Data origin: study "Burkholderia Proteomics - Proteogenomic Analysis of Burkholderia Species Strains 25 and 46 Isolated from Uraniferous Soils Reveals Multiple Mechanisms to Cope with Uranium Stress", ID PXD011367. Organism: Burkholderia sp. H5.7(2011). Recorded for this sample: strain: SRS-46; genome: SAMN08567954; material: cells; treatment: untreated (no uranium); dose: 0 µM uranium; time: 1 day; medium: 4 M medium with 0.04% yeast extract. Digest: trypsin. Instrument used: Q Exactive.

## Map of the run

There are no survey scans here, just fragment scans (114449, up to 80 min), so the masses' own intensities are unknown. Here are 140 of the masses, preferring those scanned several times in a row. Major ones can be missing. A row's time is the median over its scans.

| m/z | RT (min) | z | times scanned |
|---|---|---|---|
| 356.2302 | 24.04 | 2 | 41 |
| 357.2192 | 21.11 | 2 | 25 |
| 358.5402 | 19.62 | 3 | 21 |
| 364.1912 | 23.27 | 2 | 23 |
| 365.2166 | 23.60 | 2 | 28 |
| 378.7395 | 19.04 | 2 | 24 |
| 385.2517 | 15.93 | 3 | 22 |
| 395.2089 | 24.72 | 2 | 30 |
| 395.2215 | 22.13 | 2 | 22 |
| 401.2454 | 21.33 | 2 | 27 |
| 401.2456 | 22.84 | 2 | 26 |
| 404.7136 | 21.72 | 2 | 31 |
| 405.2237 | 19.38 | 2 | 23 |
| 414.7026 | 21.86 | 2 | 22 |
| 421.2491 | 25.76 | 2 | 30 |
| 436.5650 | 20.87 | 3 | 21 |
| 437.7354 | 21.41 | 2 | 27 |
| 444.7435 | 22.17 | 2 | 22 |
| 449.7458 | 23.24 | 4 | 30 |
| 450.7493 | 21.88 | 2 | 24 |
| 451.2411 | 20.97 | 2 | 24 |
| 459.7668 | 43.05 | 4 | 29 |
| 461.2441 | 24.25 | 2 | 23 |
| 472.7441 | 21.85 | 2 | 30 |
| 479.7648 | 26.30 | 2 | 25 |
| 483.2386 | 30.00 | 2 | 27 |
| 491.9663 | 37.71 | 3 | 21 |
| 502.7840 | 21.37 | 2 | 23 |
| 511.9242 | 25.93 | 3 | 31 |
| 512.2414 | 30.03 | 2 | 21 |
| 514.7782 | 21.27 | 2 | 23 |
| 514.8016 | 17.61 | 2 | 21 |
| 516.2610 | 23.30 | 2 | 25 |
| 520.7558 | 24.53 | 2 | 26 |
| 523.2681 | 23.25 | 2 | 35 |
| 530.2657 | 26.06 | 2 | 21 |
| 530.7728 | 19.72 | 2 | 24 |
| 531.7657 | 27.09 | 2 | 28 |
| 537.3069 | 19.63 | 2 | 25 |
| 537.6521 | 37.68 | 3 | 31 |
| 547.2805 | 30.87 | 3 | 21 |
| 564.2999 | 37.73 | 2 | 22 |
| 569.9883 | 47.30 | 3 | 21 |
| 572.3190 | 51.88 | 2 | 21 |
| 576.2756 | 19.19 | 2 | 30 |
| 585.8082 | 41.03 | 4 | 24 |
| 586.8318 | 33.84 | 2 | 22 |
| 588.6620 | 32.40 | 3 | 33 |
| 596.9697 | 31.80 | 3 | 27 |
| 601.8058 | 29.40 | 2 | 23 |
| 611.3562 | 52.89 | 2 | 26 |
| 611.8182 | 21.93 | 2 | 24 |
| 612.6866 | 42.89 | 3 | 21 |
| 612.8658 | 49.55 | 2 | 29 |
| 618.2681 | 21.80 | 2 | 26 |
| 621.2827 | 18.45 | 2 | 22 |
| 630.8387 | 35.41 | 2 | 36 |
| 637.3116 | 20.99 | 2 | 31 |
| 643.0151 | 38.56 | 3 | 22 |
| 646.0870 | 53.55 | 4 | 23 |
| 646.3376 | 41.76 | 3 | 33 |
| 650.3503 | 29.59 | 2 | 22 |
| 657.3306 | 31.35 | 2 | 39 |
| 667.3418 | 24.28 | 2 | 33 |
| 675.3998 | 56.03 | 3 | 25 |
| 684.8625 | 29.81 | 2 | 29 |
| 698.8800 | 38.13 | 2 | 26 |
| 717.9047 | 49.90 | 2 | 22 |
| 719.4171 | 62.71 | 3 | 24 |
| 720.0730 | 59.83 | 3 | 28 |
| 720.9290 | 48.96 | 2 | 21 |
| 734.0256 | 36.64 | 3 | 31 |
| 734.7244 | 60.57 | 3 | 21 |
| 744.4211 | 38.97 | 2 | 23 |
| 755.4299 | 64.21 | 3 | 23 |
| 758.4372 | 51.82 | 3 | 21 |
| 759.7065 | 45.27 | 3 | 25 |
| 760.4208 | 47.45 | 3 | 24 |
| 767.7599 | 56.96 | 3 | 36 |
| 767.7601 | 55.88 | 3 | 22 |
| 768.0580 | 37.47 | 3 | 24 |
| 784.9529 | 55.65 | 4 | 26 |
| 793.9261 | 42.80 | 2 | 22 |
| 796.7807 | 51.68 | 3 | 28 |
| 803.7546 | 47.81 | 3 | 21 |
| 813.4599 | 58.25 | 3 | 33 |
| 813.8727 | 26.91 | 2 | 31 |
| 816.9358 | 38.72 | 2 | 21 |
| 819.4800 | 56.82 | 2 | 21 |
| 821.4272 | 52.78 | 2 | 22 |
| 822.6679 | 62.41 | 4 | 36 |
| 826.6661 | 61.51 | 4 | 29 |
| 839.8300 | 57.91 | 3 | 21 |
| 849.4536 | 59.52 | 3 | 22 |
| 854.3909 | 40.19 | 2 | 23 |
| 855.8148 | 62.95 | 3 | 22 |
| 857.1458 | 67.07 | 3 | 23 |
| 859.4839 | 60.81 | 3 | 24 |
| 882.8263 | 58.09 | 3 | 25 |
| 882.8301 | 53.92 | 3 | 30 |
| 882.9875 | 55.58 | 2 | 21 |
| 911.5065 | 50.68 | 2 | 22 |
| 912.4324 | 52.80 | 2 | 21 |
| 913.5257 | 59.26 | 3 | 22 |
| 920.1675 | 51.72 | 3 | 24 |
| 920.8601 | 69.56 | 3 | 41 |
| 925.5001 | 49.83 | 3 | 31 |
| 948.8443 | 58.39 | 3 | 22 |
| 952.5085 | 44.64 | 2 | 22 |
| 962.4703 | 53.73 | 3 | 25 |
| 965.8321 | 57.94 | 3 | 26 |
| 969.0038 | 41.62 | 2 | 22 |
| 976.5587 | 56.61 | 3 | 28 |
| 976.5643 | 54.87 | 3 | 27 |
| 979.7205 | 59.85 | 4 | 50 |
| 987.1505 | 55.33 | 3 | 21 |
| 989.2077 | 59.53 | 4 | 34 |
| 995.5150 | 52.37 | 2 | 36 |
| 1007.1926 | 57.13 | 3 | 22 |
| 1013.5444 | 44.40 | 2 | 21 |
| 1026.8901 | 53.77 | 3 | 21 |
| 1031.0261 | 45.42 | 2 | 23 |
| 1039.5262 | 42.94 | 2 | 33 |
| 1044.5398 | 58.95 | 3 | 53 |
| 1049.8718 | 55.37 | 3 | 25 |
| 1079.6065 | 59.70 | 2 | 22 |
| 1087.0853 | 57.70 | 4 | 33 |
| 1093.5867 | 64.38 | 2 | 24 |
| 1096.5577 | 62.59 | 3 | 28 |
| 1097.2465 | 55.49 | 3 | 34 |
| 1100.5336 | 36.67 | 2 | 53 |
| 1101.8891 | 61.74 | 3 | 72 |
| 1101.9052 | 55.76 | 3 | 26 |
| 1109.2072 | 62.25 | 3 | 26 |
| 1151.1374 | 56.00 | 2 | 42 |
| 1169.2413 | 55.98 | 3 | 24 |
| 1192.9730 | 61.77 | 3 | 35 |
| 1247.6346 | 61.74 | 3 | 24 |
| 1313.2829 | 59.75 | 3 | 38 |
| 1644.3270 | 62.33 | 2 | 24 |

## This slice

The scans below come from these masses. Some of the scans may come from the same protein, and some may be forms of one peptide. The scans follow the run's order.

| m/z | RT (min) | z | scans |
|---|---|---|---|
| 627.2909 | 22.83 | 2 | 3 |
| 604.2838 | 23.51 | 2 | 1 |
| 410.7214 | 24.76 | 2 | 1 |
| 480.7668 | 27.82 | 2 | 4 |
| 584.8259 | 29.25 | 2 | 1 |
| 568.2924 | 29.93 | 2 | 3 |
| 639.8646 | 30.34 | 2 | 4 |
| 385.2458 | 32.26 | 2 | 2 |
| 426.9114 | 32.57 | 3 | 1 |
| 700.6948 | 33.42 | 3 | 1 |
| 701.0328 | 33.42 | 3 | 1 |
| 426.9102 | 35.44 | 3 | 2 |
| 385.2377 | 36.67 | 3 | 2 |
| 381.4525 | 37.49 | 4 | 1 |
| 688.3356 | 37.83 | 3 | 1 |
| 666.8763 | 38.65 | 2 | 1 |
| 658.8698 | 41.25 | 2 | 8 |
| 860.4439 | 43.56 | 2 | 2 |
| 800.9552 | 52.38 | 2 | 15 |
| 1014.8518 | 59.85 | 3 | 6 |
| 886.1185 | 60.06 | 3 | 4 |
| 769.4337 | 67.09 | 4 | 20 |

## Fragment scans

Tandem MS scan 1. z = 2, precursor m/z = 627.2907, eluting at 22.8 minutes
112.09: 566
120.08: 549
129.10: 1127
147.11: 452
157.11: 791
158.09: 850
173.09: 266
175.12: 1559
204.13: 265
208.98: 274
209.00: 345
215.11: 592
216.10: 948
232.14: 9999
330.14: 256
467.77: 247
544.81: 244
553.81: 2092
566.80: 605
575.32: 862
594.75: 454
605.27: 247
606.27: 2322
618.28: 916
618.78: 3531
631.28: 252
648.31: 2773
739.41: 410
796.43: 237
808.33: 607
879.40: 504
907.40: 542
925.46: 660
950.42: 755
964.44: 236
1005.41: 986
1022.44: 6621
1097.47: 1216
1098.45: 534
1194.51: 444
Assigned peaks: [(175.12, "y(1) +R"), (232.14, "y(2) +G"), (606.27, "y(5) +C[+57.0215]VD"), (1097.47, "y(10)"), (648.31, "b(6)"), (907.40, "b(8) +C[+57.0215]V"), (1022.44, "b(9) +D"), (157.11, "y(1)-18"), (158.09, "y(1)-17"), (215.11, "y(2)-17"), (330.14, "y(3)-17"), (631.28, "b(6)-17"), (1005.41, "b(9)-17"), (618.28, "prec-18(2+)"), (618.78, "prec-17(2+)"), (173.09, "internal AT"), (112.09, "immonium R-17"), (120.08, "immonium F")]
Possible identities:
#1 RFGATDC[+57.0215]VDGR: 0.99

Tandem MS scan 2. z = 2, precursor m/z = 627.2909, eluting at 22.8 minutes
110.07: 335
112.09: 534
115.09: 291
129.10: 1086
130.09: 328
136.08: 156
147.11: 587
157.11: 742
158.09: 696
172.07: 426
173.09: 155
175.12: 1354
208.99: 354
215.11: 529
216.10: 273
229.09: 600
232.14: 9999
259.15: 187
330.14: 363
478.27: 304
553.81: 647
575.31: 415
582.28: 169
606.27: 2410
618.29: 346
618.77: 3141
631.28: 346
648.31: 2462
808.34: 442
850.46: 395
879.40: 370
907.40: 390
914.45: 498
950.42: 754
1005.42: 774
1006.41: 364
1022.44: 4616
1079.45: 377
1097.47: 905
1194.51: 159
The same precursor as scan 1 and at about the same time. Recurring here: scan 1's b(6), b(8), b(9), y(1), y(2), y(5) and y(10).
Assigned peaks: [(175.12, "y(1) +R"), (232.14, "y(2) +G"), (606.27, "y(5) +C[+57.0215]VD"), (1097.47, "y(10)"), (648.31, "b(6)"), (808.34, "b(7) +C[+57.0215]"), (907.40, "b(8) +V"), (1022.44, "b(9) +D"), (1079.45, "b(10) +G"), (157.11, "y(1)-18"), (158.09, "y(1)-17"), (215.11, "y(2)-17"), (330.14, "y(3)-17"), (631.28, "b(6)-17"), (1005.42, "b(9)-17"), (618.29, "prec-18(2+)"), (618.77, "prec-17(2+)"), (173.09, "internal AT"), (112.09, "immonium R-17")]
Possible identities:
#1 RFGATDC[+57.0215]VDGR: 0.99

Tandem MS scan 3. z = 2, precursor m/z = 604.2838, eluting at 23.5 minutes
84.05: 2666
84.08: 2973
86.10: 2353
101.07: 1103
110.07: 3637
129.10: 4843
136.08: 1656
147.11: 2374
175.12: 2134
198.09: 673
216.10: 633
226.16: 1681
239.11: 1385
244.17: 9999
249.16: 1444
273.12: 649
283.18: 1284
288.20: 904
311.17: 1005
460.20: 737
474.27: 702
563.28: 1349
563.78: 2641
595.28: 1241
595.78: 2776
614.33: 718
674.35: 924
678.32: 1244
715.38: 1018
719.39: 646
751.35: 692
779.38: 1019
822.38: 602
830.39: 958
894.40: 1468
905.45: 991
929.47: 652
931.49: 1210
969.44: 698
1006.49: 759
Assigned peaks: [(175.12, "y(1) +R"), (969.44, "y(9)"), (239.11, "b(2) +HT"), (905.45, "y(9)-64"), (1006.49, "y(10)-64"), (595.28, "prec-18(2+)"), (595.78, "prec-17(2+)"), (110.07, "immonium H")]
Possible identities:
#1 HTADFGVTM[+15.9949]GR: 0.60
#2 something else: 0.40

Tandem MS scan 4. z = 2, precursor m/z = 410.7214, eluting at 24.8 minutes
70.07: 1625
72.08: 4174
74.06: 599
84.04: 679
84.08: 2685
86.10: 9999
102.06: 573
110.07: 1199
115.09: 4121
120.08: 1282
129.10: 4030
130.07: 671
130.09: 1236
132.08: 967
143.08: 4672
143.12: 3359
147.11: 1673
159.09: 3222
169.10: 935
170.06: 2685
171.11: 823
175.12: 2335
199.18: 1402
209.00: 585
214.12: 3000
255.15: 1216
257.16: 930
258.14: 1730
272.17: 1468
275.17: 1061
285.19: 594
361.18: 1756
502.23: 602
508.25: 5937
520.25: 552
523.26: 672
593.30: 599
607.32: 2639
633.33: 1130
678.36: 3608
Assigned peaks: [(175.12, "y(1) +R"), (361.18, "y(3) +GE"), (508.25, "y(4) +F"), (607.32, "y(5) +V"), (678.36, "y(6) +A"), (143.08, "b(2) +AA"), (214.12, "b(3) +A"), (115.09, "a(2)"), (143.12, "internal AV-28"), (171.11, "internal AV"), (72.08, "immonium V"), (84.04, "immonium E-18"), (102.06, "immonium E"), (120.08, "immonium F")]
Possible identities:
#1 AAAVFGER: 0.99

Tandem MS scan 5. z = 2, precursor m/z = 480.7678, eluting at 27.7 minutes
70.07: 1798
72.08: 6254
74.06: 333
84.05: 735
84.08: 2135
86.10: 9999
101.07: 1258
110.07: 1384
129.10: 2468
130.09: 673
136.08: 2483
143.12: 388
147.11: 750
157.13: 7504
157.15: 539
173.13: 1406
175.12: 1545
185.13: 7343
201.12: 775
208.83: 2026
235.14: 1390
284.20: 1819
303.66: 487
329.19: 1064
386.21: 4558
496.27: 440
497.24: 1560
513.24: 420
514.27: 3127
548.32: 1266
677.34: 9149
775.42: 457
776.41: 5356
Assigned peaks: [(175.12, "y(1) +R"), (329.19, "y(3) +PG"), (386.21, "y(4) +G"), (514.27, "y(5) +Q"), (677.34, "y(6) +Y"), (776.41, "y(7) +V"), (185.13, "b(2) +AL"), (284.20, "b(3) +V"), (497.24, "y(5)-17"), (157.13, "a(2)"), (70.07, "immonium P"), (72.08, "immonium V"), (84.05, "immonium Q-17"), (86.10, "immonium L/I"), (101.07, "immonium Q"), (136.08, "immonium Y")]
Possible identities:
#1 ALVYQGPGR: 0.99

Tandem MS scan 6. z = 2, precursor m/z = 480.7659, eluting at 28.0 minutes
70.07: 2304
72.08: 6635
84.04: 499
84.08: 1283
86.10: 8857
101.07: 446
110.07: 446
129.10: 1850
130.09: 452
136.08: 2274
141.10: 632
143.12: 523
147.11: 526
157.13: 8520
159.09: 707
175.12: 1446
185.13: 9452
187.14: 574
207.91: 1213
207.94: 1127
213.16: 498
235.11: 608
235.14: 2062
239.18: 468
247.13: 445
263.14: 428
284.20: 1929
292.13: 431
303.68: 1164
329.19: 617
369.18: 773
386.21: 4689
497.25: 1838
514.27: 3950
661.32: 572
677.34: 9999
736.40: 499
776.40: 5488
The same precursor as scan 5 and at about the same time. The peaks in common include scan 5's b(2), b(3), y(1), y(3), y(4), y(5), y(6) and y(7).
Assigned peaks: [(175.12, "y(1) +R"), (329.19, "y(3) +PG"), (386.21, "y(4) +G"), (514.27, "y(5) +Q"), (677.34, "y(6) +Y"), (776.40, "y(7) +V"), (185.13, "b(2) +AL"), (284.20, "b(3) +V"), (369.18, "y(4)-17"), (497.25, "y(5)-17"), (157.13, "a(2)"), (213.16, "internal LV"), (235.14, "internal VY-28"), (263.14, "internal VY"), (292.13, "internal YQ"), (70.07, "immonium P"), (72.08, "immonium V"), (84.04, "immonium Q-17"), (86.10, "immonium L/I"), (101.07, "immonium Q"), (136.08, "immonium Y")]
Possible identities:
#1 ALVYQGPGR: 0.99

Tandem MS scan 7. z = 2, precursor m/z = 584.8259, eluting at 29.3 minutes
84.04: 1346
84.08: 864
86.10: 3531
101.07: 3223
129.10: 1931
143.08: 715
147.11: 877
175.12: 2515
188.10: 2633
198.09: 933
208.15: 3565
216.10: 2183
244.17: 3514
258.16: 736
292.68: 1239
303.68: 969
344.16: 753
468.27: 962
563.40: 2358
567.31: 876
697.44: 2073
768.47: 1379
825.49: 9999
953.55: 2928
Assigned peaks: [(175.12, "y(1) +R"), (292.68, "y(6)(2+)"), (697.44, "y(7) +I"), (768.47, "y(8) +A"), (825.49, "y(9) +G"), (953.55, "y(10) +Q"), (216.10, "b(2) +NT"), (344.16, "b(3) +Q"), (198.09, "b(2)-18"), (188.10, "a(2)"), (84.04, "immonium Q-17"), (86.10, "immonium L/I"), (101.07, "immonium Q")]
Possible identities:
#1 NTQGAIPAGALR: 0.99

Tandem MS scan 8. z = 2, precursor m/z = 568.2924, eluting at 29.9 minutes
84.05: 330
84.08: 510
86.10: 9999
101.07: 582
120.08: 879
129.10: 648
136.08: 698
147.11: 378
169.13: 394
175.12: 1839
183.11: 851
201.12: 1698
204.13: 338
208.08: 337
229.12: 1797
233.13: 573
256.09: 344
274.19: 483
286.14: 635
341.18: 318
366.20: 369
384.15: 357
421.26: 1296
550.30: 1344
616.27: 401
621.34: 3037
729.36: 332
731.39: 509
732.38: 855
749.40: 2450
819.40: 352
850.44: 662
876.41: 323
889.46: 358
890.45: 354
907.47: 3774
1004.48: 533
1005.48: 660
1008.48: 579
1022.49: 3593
Assigned peaks: [(175.12, "y(1) +R"), (274.19, "y(2) +V"), (421.26, "y(3) +F"), (550.30, "y(4) +E"), (621.34, "y(5) +A"), (749.40, "y(6) +Q"), (850.44, "y(7) +T"), (907.47, "y(8) +G"), (1022.49, "y(9) +D"), (229.12, "b(2) +ID"), (286.14, "b(3) +G"), (731.39, "y(6)-18"), (732.38, "y(6)-17"), (366.20, "y(6)-18(2+)"), (889.46, "y(8)-18"), (890.45, "y(8)-17"), (1004.48, "y(9)-18"), (201.12, "a(2)"), (84.05, "immonium E-18"), (86.10, "immonium L/I"), (101.07, "immonium Q"), (120.08, "immonium F")]
Possible identities:
#1 IDGTQAEFVR: 0.99

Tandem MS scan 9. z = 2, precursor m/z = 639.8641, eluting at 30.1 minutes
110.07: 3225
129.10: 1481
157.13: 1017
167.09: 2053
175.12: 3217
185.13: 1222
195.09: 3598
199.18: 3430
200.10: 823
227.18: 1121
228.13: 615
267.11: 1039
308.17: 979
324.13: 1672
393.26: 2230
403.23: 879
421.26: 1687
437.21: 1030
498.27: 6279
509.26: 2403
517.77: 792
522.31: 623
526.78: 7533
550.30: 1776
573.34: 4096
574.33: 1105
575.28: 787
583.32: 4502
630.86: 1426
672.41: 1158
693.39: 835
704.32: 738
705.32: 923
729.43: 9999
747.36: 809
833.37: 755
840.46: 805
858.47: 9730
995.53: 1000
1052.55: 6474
Assigned peaks: [(175.12, "y(1) +R"), (403.23, "y(3) +VE"), (573.34, "y(5) +GI"), (672.41, "y(6) +V"), (729.43, "y(7) +G"), (858.47, "y(8) +E"), (995.53, "y(9) +H"), (498.27, "y(9)(2+)"), (1052.55, "y(10) +G"), (526.78, "y(10)(2+)"), (583.32, "y(11)(2+) +L"), (227.18, "b(2) +IL"), (421.26, "b(4) +GH"), (550.30, "b(5) +E"), (840.46, "y(8)-18"), (517.77, "y(10)-18(2+)"), (199.18, "a(2)"), (393.26, "a(4)"), (522.31, "a(5)"), (630.86, "prec-18(2+)"), (167.09, "internal GH-28"), (195.09, "internal GH"), (267.11, "internal HE"), (308.17, "internal LGH"), (324.13, "internal GHE"), (437.21, "internal LGHE"), (110.07, "immonium H")]
Possible identities:
#1 ILGHEGVGIVER: 0.99

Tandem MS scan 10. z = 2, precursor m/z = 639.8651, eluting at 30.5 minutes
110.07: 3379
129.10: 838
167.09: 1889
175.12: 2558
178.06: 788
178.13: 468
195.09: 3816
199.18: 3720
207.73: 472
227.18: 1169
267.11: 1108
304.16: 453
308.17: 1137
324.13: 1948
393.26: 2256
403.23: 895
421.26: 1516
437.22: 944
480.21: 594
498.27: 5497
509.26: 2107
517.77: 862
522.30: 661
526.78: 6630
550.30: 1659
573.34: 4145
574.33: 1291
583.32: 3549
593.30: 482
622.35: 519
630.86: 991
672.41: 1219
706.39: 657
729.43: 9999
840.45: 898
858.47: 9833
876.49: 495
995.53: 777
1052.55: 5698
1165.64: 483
Same precursor as scan 9 and at about the same time. Shared peaks include that scan's y(6), y(7), y(8), y(9), y(9)(2+), y(10), y(10)(2+) and y(11)(2+).
Assigned peaks: [(175.12, "y(1) +R"), (304.16, "y(2) +E"), (403.23, "y(3) +V"), (573.34, "y(5) +GI"), (672.41, "y(6) +V"), (729.43, "y(7) +G"), (858.47, "y(8) +E"), (995.53, "y(9) +H"), (498.27, "y(9)(2+)"), (1052.55, "y(10) +G"), (526.78, "y(10)(2+)"), (1165.64, "y(11) +L"), (583.32, "y(11)(2+)"), (227.18, "b(2) +IL"), (421.26, "b(4) +GH"), (550.30, "b(5) +E"), (706.39, "b(7) +GV"), (876.49, "b(9) +GI"), (840.45, "y(8)-18"), (517.77, "y(10)-18(2+)"), (199.18, "a(2)"), (393.26, "a(4)"), (522.30, "a(5)"), (630.86, "prec-18(2+)"), (167.09, "internal GH-28"), (195.09, "internal GH"), (267.11, "internal HE"), (308.17, "internal LGH"), (324.13, "internal GHE"), (437.22, "internal LGHE"), (110.07, "immonium H")]
Possible identities:
#1 ILGHEGVGIVER: 0.99

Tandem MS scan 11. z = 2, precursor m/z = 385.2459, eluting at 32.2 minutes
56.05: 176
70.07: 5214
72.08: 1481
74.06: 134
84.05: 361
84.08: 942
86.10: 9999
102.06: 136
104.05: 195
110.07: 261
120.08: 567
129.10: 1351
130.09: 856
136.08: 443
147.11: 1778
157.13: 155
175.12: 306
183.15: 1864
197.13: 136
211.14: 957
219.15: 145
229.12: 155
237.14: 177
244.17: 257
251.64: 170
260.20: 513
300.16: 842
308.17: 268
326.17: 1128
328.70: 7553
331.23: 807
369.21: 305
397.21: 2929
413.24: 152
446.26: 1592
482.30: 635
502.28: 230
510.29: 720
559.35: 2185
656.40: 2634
Assigned peaks: [(147.11, "y(1) +K"), (260.20, "y(2) +I"), (331.23, "y(3) +A"), (446.26, "y(4) +D"), (559.35, "y(5) +L"), (656.40, "y(6) +P"), (328.70, "y(6)(2+)"), (211.14, "b(2) +LP"), (510.29, "b(5) +LDA"), (129.10, "y(1)-18"), (130.09, "y(1)-17"), (183.15, "a(2)"), (482.30, "a(5)"), (229.12, "internal LD"), (300.16, "internal LDA"), (326.17, "internal PLD"), (397.21, "internal PLDA"), (413.24, "internal LDAI"), (70.07, "immonium P"), (84.08, "immonium K-17"), (86.10, "immonium L/I")]
Possible identities:
#1 LPLDAIK: 0.95

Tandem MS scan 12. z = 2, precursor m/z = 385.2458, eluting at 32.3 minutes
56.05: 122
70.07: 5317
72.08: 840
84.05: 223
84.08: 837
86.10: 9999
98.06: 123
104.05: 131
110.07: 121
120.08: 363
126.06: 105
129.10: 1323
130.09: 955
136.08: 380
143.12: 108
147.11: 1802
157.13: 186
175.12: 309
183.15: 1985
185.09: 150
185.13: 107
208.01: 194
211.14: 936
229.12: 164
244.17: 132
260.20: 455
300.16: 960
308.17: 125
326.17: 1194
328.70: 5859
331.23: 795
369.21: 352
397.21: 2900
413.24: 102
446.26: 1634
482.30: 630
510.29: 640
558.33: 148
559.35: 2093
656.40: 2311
Same precursor as scan 11 and at about the same time. Shared peaks include scan 11's b(5), y(1), y(2), y(3), y(4), y(5), y(6) and y(6)(2+).
Assigned peaks: [(147.11, "y(1) +K"), (260.20, "y(2) +I"), (331.23, "y(3) +A"), (446.26, "y(4) +D"), (559.35, "y(5) +L"), (656.40, "y(6) +P"), (328.70, "y(6)(2+)"), (211.14, "b(2) +LP"), (510.29, "b(5) +LDA"), (129.10, "y(1)-18"), (130.09, "y(1)-17"), (183.15, "a(2)"), (482.30, "a(5)"), (157.13, "internal AI-28"), (185.13, "internal AI"), (229.12, "internal LD"), (300.16, "internal LDA"), (326.17, "internal PLD"), (397.21, "internal PLDA"), (413.24, "internal LDAI"), (70.07, "immonium P"), (84.08, "immonium K-17"), (86.10, "immonium L/I")]
Possible identities:
#1 LPLDAIK: 0.95

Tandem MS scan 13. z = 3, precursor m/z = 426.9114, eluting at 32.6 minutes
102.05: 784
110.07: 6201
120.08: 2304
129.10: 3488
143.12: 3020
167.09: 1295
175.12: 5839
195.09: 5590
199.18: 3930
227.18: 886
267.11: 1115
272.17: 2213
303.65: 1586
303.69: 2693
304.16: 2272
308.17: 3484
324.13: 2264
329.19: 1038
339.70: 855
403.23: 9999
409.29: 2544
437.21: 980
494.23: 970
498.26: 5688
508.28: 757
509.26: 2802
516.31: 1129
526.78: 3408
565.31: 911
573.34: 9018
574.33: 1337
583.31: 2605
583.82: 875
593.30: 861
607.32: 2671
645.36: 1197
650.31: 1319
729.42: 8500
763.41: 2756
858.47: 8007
Same neutral mass as scan 9, in a different charge state, but 2 min later. Shared peaks include that scan's b(2), y(1), y(3), y(5), y(7), y(8), y(9)(2+) and y(10)(2+).
Assigned peaks: [(175.12, "y(1) +R"), (304.16, "y(2) +E"), (403.23, "y(3) +V"), (516.31, "y(4) +I"), (573.34, "y(5) +G"), (729.42, "y(7) +GV"), (858.47, "y(8) +E"), (498.26, "y(9)(2+) +H"), (526.78, "y(10)(2+) +G"), (227.18, "b(2) +IL"), (607.32, "b(6)"), (763.41, "b(8) +VG"), (199.18, "a(2)"), (167.09, "internal GH-28"), (195.09, "internal GH"), (267.11, "internal HE"), (308.17, "internal LGH"), (324.13, "internal GHE"), (437.21, "internal LGHE"), (102.05, "immonium E"), (110.07, "immonium H")]
Possible identities:
#1 ILGHEGVGIVER: 0.99

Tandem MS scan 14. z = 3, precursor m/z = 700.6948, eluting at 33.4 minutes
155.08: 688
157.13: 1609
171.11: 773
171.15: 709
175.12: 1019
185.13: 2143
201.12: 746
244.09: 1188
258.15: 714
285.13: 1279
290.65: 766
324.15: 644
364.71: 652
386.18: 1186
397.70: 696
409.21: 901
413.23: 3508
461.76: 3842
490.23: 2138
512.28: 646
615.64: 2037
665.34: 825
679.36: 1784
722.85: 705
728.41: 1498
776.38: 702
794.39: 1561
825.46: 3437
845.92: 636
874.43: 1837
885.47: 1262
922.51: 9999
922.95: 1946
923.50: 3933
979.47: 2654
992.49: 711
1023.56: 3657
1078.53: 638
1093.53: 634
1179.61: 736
Assigned peaks: [(175.12, "y(1) +R"), (992.49, "y(8)"), (1093.53, "y(9) +T"), (665.34, "y(11)(2+) +VH"), (722.85, "y(12)(2+) +D"), (845.92, "y(14)(2+) +FV"), (874.43, "y(15)(2+) +G"), (922.95, "y(16)(2+) +P"), (615.64, "y(16)(3+)"), (185.13, "b(2) +AL"), (157.13, "a(2)")]
Possible identities:
#1 ALAPGFVDVHTHDDTHVIR: 0.99

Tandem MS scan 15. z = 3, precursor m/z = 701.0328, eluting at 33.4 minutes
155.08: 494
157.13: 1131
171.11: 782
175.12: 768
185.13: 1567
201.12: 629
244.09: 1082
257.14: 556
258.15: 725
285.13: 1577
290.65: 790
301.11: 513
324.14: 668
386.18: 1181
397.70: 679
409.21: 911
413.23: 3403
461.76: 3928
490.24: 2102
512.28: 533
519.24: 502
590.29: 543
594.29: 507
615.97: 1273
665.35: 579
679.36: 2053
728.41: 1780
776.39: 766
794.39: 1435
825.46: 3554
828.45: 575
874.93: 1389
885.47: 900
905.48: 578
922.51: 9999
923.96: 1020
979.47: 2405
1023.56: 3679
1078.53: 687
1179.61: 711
Assigned peaks: no assignments
Possible identities: not identified

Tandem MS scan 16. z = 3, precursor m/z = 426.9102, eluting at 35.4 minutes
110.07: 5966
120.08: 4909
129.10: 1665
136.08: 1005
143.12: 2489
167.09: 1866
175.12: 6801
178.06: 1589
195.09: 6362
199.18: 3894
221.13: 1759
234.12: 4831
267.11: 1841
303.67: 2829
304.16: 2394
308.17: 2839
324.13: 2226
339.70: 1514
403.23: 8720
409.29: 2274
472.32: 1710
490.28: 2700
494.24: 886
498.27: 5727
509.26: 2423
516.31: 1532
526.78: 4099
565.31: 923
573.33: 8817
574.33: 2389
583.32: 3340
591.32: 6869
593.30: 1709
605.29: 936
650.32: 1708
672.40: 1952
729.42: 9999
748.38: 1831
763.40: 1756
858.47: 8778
Same precursor as scan 13, but 3 min later. The peaks in common include that scan's y(2), y(3), y(4), y(5), y(7), y(8), y(9)(2+) and y(10)(2+).
Assigned peaks: [(175.12, "y(1) +R"), (304.16, "y(2) +E"), (403.23, "y(3) +V"), (516.31, "y(4) +I"), (573.33, "y(5) +G"), (672.40, "y(6) +V"), (729.42, "y(7) +G"), (858.47, "y(8) +E"), (498.27, "y(9)(2+) +H"), (526.78, "y(10)(2+) +G"), (583.32, "y(11)(2+) +L"), (763.40, "b(8)"), (199.18, "a(2)"), (167.09, "internal GH-28"), (195.09, "internal GH"), (267.11, "internal HE"), (308.17, "internal LGH"), (324.13, "internal GHE"), (110.07, "immonium H")]
Possible identities:
#1 ILGHEGVGIVER: 0.99

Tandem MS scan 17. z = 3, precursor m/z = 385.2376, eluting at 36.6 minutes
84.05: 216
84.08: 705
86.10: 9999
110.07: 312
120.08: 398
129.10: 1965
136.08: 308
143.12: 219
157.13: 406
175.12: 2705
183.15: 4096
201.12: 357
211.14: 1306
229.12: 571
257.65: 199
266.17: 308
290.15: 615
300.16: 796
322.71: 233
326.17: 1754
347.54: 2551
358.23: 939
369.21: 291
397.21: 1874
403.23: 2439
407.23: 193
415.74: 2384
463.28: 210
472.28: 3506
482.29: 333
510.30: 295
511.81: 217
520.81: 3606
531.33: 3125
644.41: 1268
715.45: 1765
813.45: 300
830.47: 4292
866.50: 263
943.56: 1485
Compared with scan 11, the neutral mass is about 384.21 Da heavier. Shared peaks include that scan's b(2) and b(5). Shifted by that mass: scan 11's y(1) to 531.33 (y(4) here), y(2) to 644.41 (y(5) here), y(3) to 715.45 (y(6) here), y(4) to 830.47 (y(7) here), y(5) to 943.56 (y(8) here).
Assigned peaks: [(175.12, "y(1) +R"), (290.15, "y(2) +D"), (403.23, "y(3) +L"), (531.33, "y(4) +K"), (266.17, "y(4)(2+)"), (644.41, "y(5) +I"), (322.71, "y(5)(2+)"), (715.45, "y(6) +A"), (358.23, "y(6)(2+)"), (830.47, "y(7) +D"), (415.74, "y(7)(2+)"), (943.56, "y(8) +L"), (472.28, "y(8)(2+)"), (520.81, "y(9)(2+) +P"), (347.54, "y(9)(3+)"), (211.14, "b(2) +LP"), (510.30, "b(5) +LDA"), (257.65, "y(4)-17(2+)"), (813.45, "y(7)-17"), (407.23, "y(7)-17(2+)"), (463.28, "y(8)-18(2+)"), (511.81, "y(9)-18(2+)"), (183.15, "a(2)"), (201.12, "internal LD-28"), (229.12, "internal LD"), (300.16, "internal LDA"), (326.17, "internal PLD"), (397.21, "internal PLDA"), (84.08, "immonium K-17"), (86.10, "immonium L/I")]
Possible identities:
#1 LPLDAIKLDR: 0.99

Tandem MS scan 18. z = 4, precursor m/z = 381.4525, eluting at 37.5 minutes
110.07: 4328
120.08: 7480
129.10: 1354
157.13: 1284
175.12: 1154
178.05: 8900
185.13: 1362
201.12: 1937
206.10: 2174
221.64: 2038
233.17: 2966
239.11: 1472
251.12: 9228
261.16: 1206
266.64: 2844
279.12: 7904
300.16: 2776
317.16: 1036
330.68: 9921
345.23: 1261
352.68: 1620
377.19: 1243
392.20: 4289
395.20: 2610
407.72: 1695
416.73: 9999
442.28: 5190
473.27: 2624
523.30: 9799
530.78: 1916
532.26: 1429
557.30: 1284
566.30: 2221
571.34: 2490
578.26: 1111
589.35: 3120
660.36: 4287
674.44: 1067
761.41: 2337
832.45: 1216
Assigned peaks: [(523.30, "y(4)"), (660.36, "y(5) +H"), (330.68, "y(5)(2+)"), (761.41, "y(6) +T"), (832.45, "y(7) +A"), (416.73, "y(7)(2+)"), (473.27, "y(8)(2+) +L"), (530.78, "y(9)(2+) +D"), (566.30, "y(10)(2+) +A"), (279.12, "b(2) +MF"), (392.20, "b(3) +L"), (578.26, "b(5) +AD"), (129.10, "y(1)-18"), (407.72, "y(7)-18(2+)"), (557.30, "y(10)-18(2+)"), (251.12, "a(2)"), (377.19, "prec-17(4+)"), (157.13, "internal LA-28"), (185.13, "internal LA"), (233.17, "internal FL-28"), (239.11, "internal TH"), (261.16, "internal FL"), (300.16, "internal LAD"), (110.07, "immonium H"), (120.08, "immonium F")]
Possible identities:
#1 MFLADLATHGYRK: 0.99

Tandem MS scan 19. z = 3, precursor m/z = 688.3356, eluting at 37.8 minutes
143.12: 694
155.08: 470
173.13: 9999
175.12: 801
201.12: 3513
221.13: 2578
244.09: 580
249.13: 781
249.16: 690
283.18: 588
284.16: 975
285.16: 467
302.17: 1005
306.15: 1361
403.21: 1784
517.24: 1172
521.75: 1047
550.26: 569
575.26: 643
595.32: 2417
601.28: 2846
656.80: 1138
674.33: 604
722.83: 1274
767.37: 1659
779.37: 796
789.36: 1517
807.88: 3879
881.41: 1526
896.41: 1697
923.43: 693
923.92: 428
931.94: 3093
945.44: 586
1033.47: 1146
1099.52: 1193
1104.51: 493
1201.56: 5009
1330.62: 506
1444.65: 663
Assigned peaks: [(175.12, "y(1) +R"), (595.32, "y(5)"), (767.37, "y(7) +GD"), (896.41, "y(8) +E"), (1033.47, "y(9) +H"), (517.24, "y(9)(2+)"), (1104.51, "y(10) +A"), (1201.56, "y(11) +P"), (601.28, "y(11)(2+)"), (1330.62, "y(12) +E"), (1444.65, "y(13) +N"), (722.83, "y(13)(2+)"), (779.37, "y(14)(2+) +L"), (807.88, "y(15)(2+) +G"), (881.41, "y(16)(2+) +F"), (931.94, "y(17)(2+) +T"), (201.12, "b(2) +TV"), (302.17, "b(3) +T"), (656.80, "y(12)-18(2+)"), (923.43, "y(17)-17(2+)"), (284.16, "b(3)-18"), (173.13, "a(2)"), (221.13, "internal TF-28"), (244.09, "internal NE"), (249.13, "internal TF"), (285.16, "internal GLN"), (306.15, "internal TFG")]
Possible identities:
#1 TVTFGLNEPAHEGDYGLSR: 0.99

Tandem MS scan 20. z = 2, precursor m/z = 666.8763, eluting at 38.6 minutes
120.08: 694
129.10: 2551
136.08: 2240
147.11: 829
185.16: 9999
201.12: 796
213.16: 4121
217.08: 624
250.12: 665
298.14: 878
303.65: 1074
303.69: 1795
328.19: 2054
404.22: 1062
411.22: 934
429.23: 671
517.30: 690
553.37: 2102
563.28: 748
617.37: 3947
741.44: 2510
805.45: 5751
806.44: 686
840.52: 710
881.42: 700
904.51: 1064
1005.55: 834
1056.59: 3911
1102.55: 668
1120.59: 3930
Assigned peaks: [(147.11, "y(1) +K"), (617.37, "y(5)"), (805.45, "y(7) +ST"), (904.51, "y(8) +V"), (1005.55, "y(9) +T"), (1120.59, "y(10) +D"), (213.16, "b(2) +LV"), (328.19, "b(3) +D"), (429.23, "b(4) +T"), (129.10, "y(1)-18"), (553.37, "y(5)-64"), (840.52, "y(8)-64"), (1056.59, "y(10)-64"), (411.22, "b(4)-18"), (185.16, "a(2)"), (201.12, "internal TV"), (217.08, "internal DT")]
Possible identities:
#1 LVDTVSTPM[+15.9949]LLK: 0.99

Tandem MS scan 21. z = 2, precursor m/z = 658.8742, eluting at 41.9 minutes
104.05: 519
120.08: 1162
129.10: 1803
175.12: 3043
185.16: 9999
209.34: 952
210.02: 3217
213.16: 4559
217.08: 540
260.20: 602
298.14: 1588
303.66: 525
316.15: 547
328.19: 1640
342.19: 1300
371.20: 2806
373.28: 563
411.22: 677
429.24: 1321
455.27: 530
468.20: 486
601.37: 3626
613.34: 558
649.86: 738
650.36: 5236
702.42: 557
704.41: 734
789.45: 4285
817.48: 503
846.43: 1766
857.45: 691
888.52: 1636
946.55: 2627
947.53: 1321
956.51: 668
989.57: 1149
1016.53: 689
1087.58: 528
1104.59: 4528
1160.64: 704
Against scan 20, this peptide measures about 16.00 Da lighter. Shared peaks include scan 20's b(2), b(3) and b(4). Moved by the same mass: scan 20's y(5) to 601.37, y(7) to 789.45, y(8) to 888.52, y(9) to 989.57, y(10) to 1104.59.
Assigned peaks: [(260.20, "y(2) +LK"), (373.28, "y(3) +L"), (601.37, "y(5) +PM"), (702.42, "y(6) +T"), (789.45, "y(7) +S"), (888.52, "y(8) +V"), (989.57, "y(9) +T"), (1104.59, "y(10) +D"), (213.16, "b(2) +LV"), (328.19, "b(3) +D"), (429.24, "b(4) +T"), (129.10, "y(1)-18"), (1087.58, "y(10)-17"), (411.22, "b(4)-18"), (185.16, "a(2)"), (650.36, "prec-17(2+)"), (217.08, "internal DT"), (298.14, "internal VDT-18"), (316.15, "internal VDT"), (342.19, "internal PML"), (104.05, "immonium M")]
Possible identities:
#1 LVDTVSTPMLLK: 0.90
Likely also present: RVDEIPFVVSR (2+), giving y(1) 175.12, b(3) 371.20, y(6) 704.41, b(7) 857.45, y(10) 1160.64

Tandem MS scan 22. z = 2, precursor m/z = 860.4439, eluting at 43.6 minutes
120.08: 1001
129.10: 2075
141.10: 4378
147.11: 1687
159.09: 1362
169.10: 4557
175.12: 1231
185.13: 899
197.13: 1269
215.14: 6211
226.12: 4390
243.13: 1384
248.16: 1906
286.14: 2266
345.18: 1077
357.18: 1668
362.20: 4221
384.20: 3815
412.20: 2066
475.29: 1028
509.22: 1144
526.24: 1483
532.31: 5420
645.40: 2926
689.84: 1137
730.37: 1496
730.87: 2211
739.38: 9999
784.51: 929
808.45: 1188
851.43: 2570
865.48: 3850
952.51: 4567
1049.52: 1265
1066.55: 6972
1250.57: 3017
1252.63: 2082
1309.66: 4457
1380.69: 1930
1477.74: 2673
Assigned peaks: [(147.11, "y(1) +K"), (248.16, "y(2) +T"), (362.20, "y(3) +N"), (475.29, "y(4) +I"), (532.31, "y(5) +G"), (645.40, "y(6) +L"), (808.45, "y(7) +Y"), (865.48, "y(8) +G"), (952.51, "y(9) +S"), (1066.55, "y(10) +N"), (1252.63, "y(11) +W"), (1309.66, "y(12) +G"), (1380.69, "y(13) +A"), (1477.74, "y(14) +P"), (739.38, "y(14)(2+)"), (243.13, "b(2) +EI"), (129.10, "y(1)-18"), (345.18, "y(3)-17"), (1049.52, "y(10)-17"), (730.37, "y(14)-18(2+)"), (730.87, "y(14)-17(2+)"), (215.14, "a(2)"), (851.43, "prec-18(2+)"), (141.10, "internal PA-28"), (169.10, "internal PA"), (226.12, "internal PAG"), (412.20, "internal PAGW"), (526.24, "internal PAGWN"), (159.09, "immonium W")]
Possible identities:
#1 EIPAGWNSGYLGINTK: 0.99

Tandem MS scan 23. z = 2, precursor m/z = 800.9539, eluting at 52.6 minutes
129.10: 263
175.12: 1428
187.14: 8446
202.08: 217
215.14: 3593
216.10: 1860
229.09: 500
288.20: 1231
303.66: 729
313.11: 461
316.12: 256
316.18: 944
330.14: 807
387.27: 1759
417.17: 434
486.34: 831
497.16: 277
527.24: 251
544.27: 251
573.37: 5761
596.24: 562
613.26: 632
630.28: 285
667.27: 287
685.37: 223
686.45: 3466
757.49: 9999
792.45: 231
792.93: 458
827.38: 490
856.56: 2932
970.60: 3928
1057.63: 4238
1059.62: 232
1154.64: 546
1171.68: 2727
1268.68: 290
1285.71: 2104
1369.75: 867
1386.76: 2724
Assigned peaks: no assignments
Possible identities: unidentified

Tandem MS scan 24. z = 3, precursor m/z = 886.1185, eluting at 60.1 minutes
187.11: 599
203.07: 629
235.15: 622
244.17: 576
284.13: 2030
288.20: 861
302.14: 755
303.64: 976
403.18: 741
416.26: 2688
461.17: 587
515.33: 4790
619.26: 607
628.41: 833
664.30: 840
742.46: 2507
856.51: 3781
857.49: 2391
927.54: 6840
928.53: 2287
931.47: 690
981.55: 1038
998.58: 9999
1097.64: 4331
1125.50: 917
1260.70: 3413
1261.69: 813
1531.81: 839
Assigned peaks: [(288.20, "y(2) +LR"), (416.26, "y(3) +Q"), (515.33, "y(4) +V"), (628.41, "y(5) +I"), (742.46, "y(6) +N"), (856.51, "y(7) +N"), (927.54, "y(8) +A"), (998.58, "y(9) +A"), (1097.64, "y(10) +V"), (1260.70, "y(11) +Y"), (1531.81, "y(14) +GDV"), (203.07, "b(2) +DS"), (302.14, "b(3) +V"), (403.18, "b(4) +T"), (664.30, "b(6) +NF"), (1125.50, "b(10)"), (981.55, "y(9)-17"), (284.13, "b(3)-18"), (187.11, "internal SV")]
Possible identities:
#1 DSVTNFFSNIGDVYVAANNIVQLR: 0.99

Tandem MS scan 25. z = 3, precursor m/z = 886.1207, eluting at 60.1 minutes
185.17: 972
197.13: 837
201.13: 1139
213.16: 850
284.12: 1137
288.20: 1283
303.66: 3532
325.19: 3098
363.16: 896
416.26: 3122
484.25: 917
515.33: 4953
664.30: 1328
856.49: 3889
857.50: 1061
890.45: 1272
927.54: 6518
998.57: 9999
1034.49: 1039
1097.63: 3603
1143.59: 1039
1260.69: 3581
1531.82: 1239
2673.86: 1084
Same precursor as scan 24 and at about the same time. The peaks in common include scan 24's y(2), y(3), y(4), y(8), y(9), y(10), y(11) and y(14).
Assigned peaks: [(288.20, "y(2) +LR"), (416.26, "y(3) +Q"), (515.33, "y(4) +V"), (856.49, "y(7) +NNI"), (927.54, "y(8) +A"), (998.57, "y(9) +A"), (1097.63, "y(10) +V"), (1260.69, "y(11) +Y"), (1531.82, "y(14) +GDV"), (664.30, "b(6)"), (284.12, "b(3)-18"), (185.17, "internal IV-28"), (213.16, "internal IV"), (363.16, "internal TNF")]
Possible identities:
#1 DSVTNFFSNIGDVYVAANNIVQLR: 0.90

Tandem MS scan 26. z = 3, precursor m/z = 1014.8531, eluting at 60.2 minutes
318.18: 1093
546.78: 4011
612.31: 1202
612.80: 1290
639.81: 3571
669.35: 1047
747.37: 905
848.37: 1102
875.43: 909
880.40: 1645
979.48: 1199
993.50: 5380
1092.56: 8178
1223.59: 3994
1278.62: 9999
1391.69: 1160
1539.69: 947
Assigned peaks: [(318.18, "y(3) +NGK"), (747.37, "y(7)"), (1278.62, "y(12)"), (639.81, "y(12)(2+)"), (1391.69, "y(13) +L"), (880.40, "b(9)"), (993.50, "b(10) +L"), (1092.56, "b(11) +V"), (1223.59, "b(12) +M")]
Possible identities:
#1 VPPGVDEDALVMLSDILPTGFEC[+57.0215]GVLNGK: 0.90

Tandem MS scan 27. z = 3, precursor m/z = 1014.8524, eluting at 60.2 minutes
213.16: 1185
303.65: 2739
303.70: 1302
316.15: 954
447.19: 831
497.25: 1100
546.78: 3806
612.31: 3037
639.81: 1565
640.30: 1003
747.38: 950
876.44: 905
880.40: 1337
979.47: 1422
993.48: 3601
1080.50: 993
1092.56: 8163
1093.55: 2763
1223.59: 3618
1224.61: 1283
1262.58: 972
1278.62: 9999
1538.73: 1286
The same precursor as scan 26 and at about the same time. Shared peaks include that scan's b(9), b(11), b(12), y(7), y(12) and y(12)(2+).
Assigned peaks: [(747.38, "y(7)"), (876.44, "y(8) +E"), (1080.50, "y(10) +GF"), (1278.62, "y(12) +PT"), (639.81, "y(12)(2+)"), (880.40, "b(9)"), (993.48, "b(10) +L"), (1092.56, "b(11) +V"), (1223.59, "b(12) +M"), (1538.73, "b(15) +LSD"), (213.16, "internal LV"), (316.15, "internal LSD"), (447.19, "internal MLSD")]
Possible identities:
#1 VPPGVDEDALVMLSDILPTGFEC[+57.0215]GVLNGK: 0.80
#2 PVPGVDEDALVMLSDILPTGFEC[+57.0215]GVLNGK: 0.10

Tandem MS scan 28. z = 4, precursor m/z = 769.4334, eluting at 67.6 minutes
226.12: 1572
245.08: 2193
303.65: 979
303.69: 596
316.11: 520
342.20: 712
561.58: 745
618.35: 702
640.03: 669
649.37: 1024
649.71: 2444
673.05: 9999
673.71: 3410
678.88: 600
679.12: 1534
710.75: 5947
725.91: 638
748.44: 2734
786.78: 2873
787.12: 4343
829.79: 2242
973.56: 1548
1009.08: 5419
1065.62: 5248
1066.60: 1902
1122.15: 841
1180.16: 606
Assigned peaks: no assignments
Possible identities: unknown

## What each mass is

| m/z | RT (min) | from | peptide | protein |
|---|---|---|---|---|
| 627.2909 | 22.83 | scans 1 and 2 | RFGATDC[+57.0215]VDGR | Alcohol dehydrogenase (A0AAW3MPJ2) |
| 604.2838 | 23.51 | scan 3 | HTADFGVTM[+15.9949]GR (uncertain) | ABC transporter (A0A2S8IPP8), if the peptide is right |
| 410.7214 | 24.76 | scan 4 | AAAVFGER | Iron-containing redox enzyme family protein (A0A119EEW3) |
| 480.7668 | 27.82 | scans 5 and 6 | ALVYQGPGR | Alcohol dehydrogenase (A0AAW3MPJ2) |
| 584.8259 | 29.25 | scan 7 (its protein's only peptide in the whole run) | NTQGAIPAGALR | Molybdopterin-binding domain of aldehyde dehydrogenase family protein (A0AA89C9I7) (rests on one peptide) |
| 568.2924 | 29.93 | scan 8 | IDGTQAEFVR | Alcohol dehydrogenase (A0AAW3MPJ2) |
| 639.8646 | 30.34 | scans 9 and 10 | ILGHEGVGIVER | Alcohol dehydrogenase (A0AAW3MPJ2) |
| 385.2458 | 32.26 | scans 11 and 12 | LPLDAIK | Cyclic di-GMP phosphodiesterase (A0A2S8J450) |
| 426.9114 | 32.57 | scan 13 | ILGHEGVGIVER | Alcohol dehydrogenase (A0AAW3MPJ2) |
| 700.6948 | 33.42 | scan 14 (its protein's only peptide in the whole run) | ALAPGFVDVHTHDDTHVIR | D-aminoacylase (A0AAP4RPP4) (rests on one peptide) |
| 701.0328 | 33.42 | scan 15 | unknown | - |
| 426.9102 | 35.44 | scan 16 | ILGHEGVGIVER | Alcohol dehydrogenase (A0AAW3MPJ2) |
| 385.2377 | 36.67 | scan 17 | LPLDAIKLDR | Cyclic di-GMP phosphodiesterase (A0A2S8J450) |
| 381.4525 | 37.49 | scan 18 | MFLADLATHGYRK | Iron-containing redox enzyme family protein (A0A119EEW3) |
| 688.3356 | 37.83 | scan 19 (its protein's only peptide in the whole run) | TVTFGLNEPAHEGDYGLSR | murD (rests on one peptide) |
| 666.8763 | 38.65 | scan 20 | LVDTVSTPM[+15.9949]LLK | Alcohol dehydrogenase (A0AAW3MPJ2) |
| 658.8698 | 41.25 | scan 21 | LVDTVSTPMLLK | Alcohol dehydrogenase (A0AAW3MPJ2) |
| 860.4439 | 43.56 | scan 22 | EIPAGWNSGYLGINTK | Purine nucleoside permease (A0A1B4LNT9) |
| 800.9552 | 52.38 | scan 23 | unknown | - |
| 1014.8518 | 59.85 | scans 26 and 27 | VPPGVDEDALVMLSDILPTGFEC[+57.0215]GVLNGK | Alcohol dehydrogenase (A0AAW3MPJ2) |
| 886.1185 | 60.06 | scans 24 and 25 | DSVTNFFSNIGDVYVAANNIVQLR | ABC transporter (A0A2S8IPP8) |
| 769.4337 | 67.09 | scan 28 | unknown | - |

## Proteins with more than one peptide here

- Scans 1, 2, 5, 6, 8, 9, 10, 13, 16, 20, 21 and 26: 6 peptides of Alcohol dehydrogenase (WJ96_01820, A0AAW3MPJ2, Burkholderia ubonensis). These scans cover residues 3-11, 57-68, 115-124, 135-163, 209-219 and 290-301 of its 346 residues. Scan 27 may belong here too.
- Scans 4 and 18: 2 peptides of Iron-containing redox enzyme family protein (WK57_22425, A0A119EEW3, Burkholderia ubonensis). These scans cover residues 68-80 and 133-140 of its 209 residues.
- Scans 11, 12 and 17: 2 peptides of Cyclic di-GMP phosphodiesterase (C5615_02675, A0A2S8J450, Burkholderia cepacia). These scans cover residues 578-587 of its 667 residues.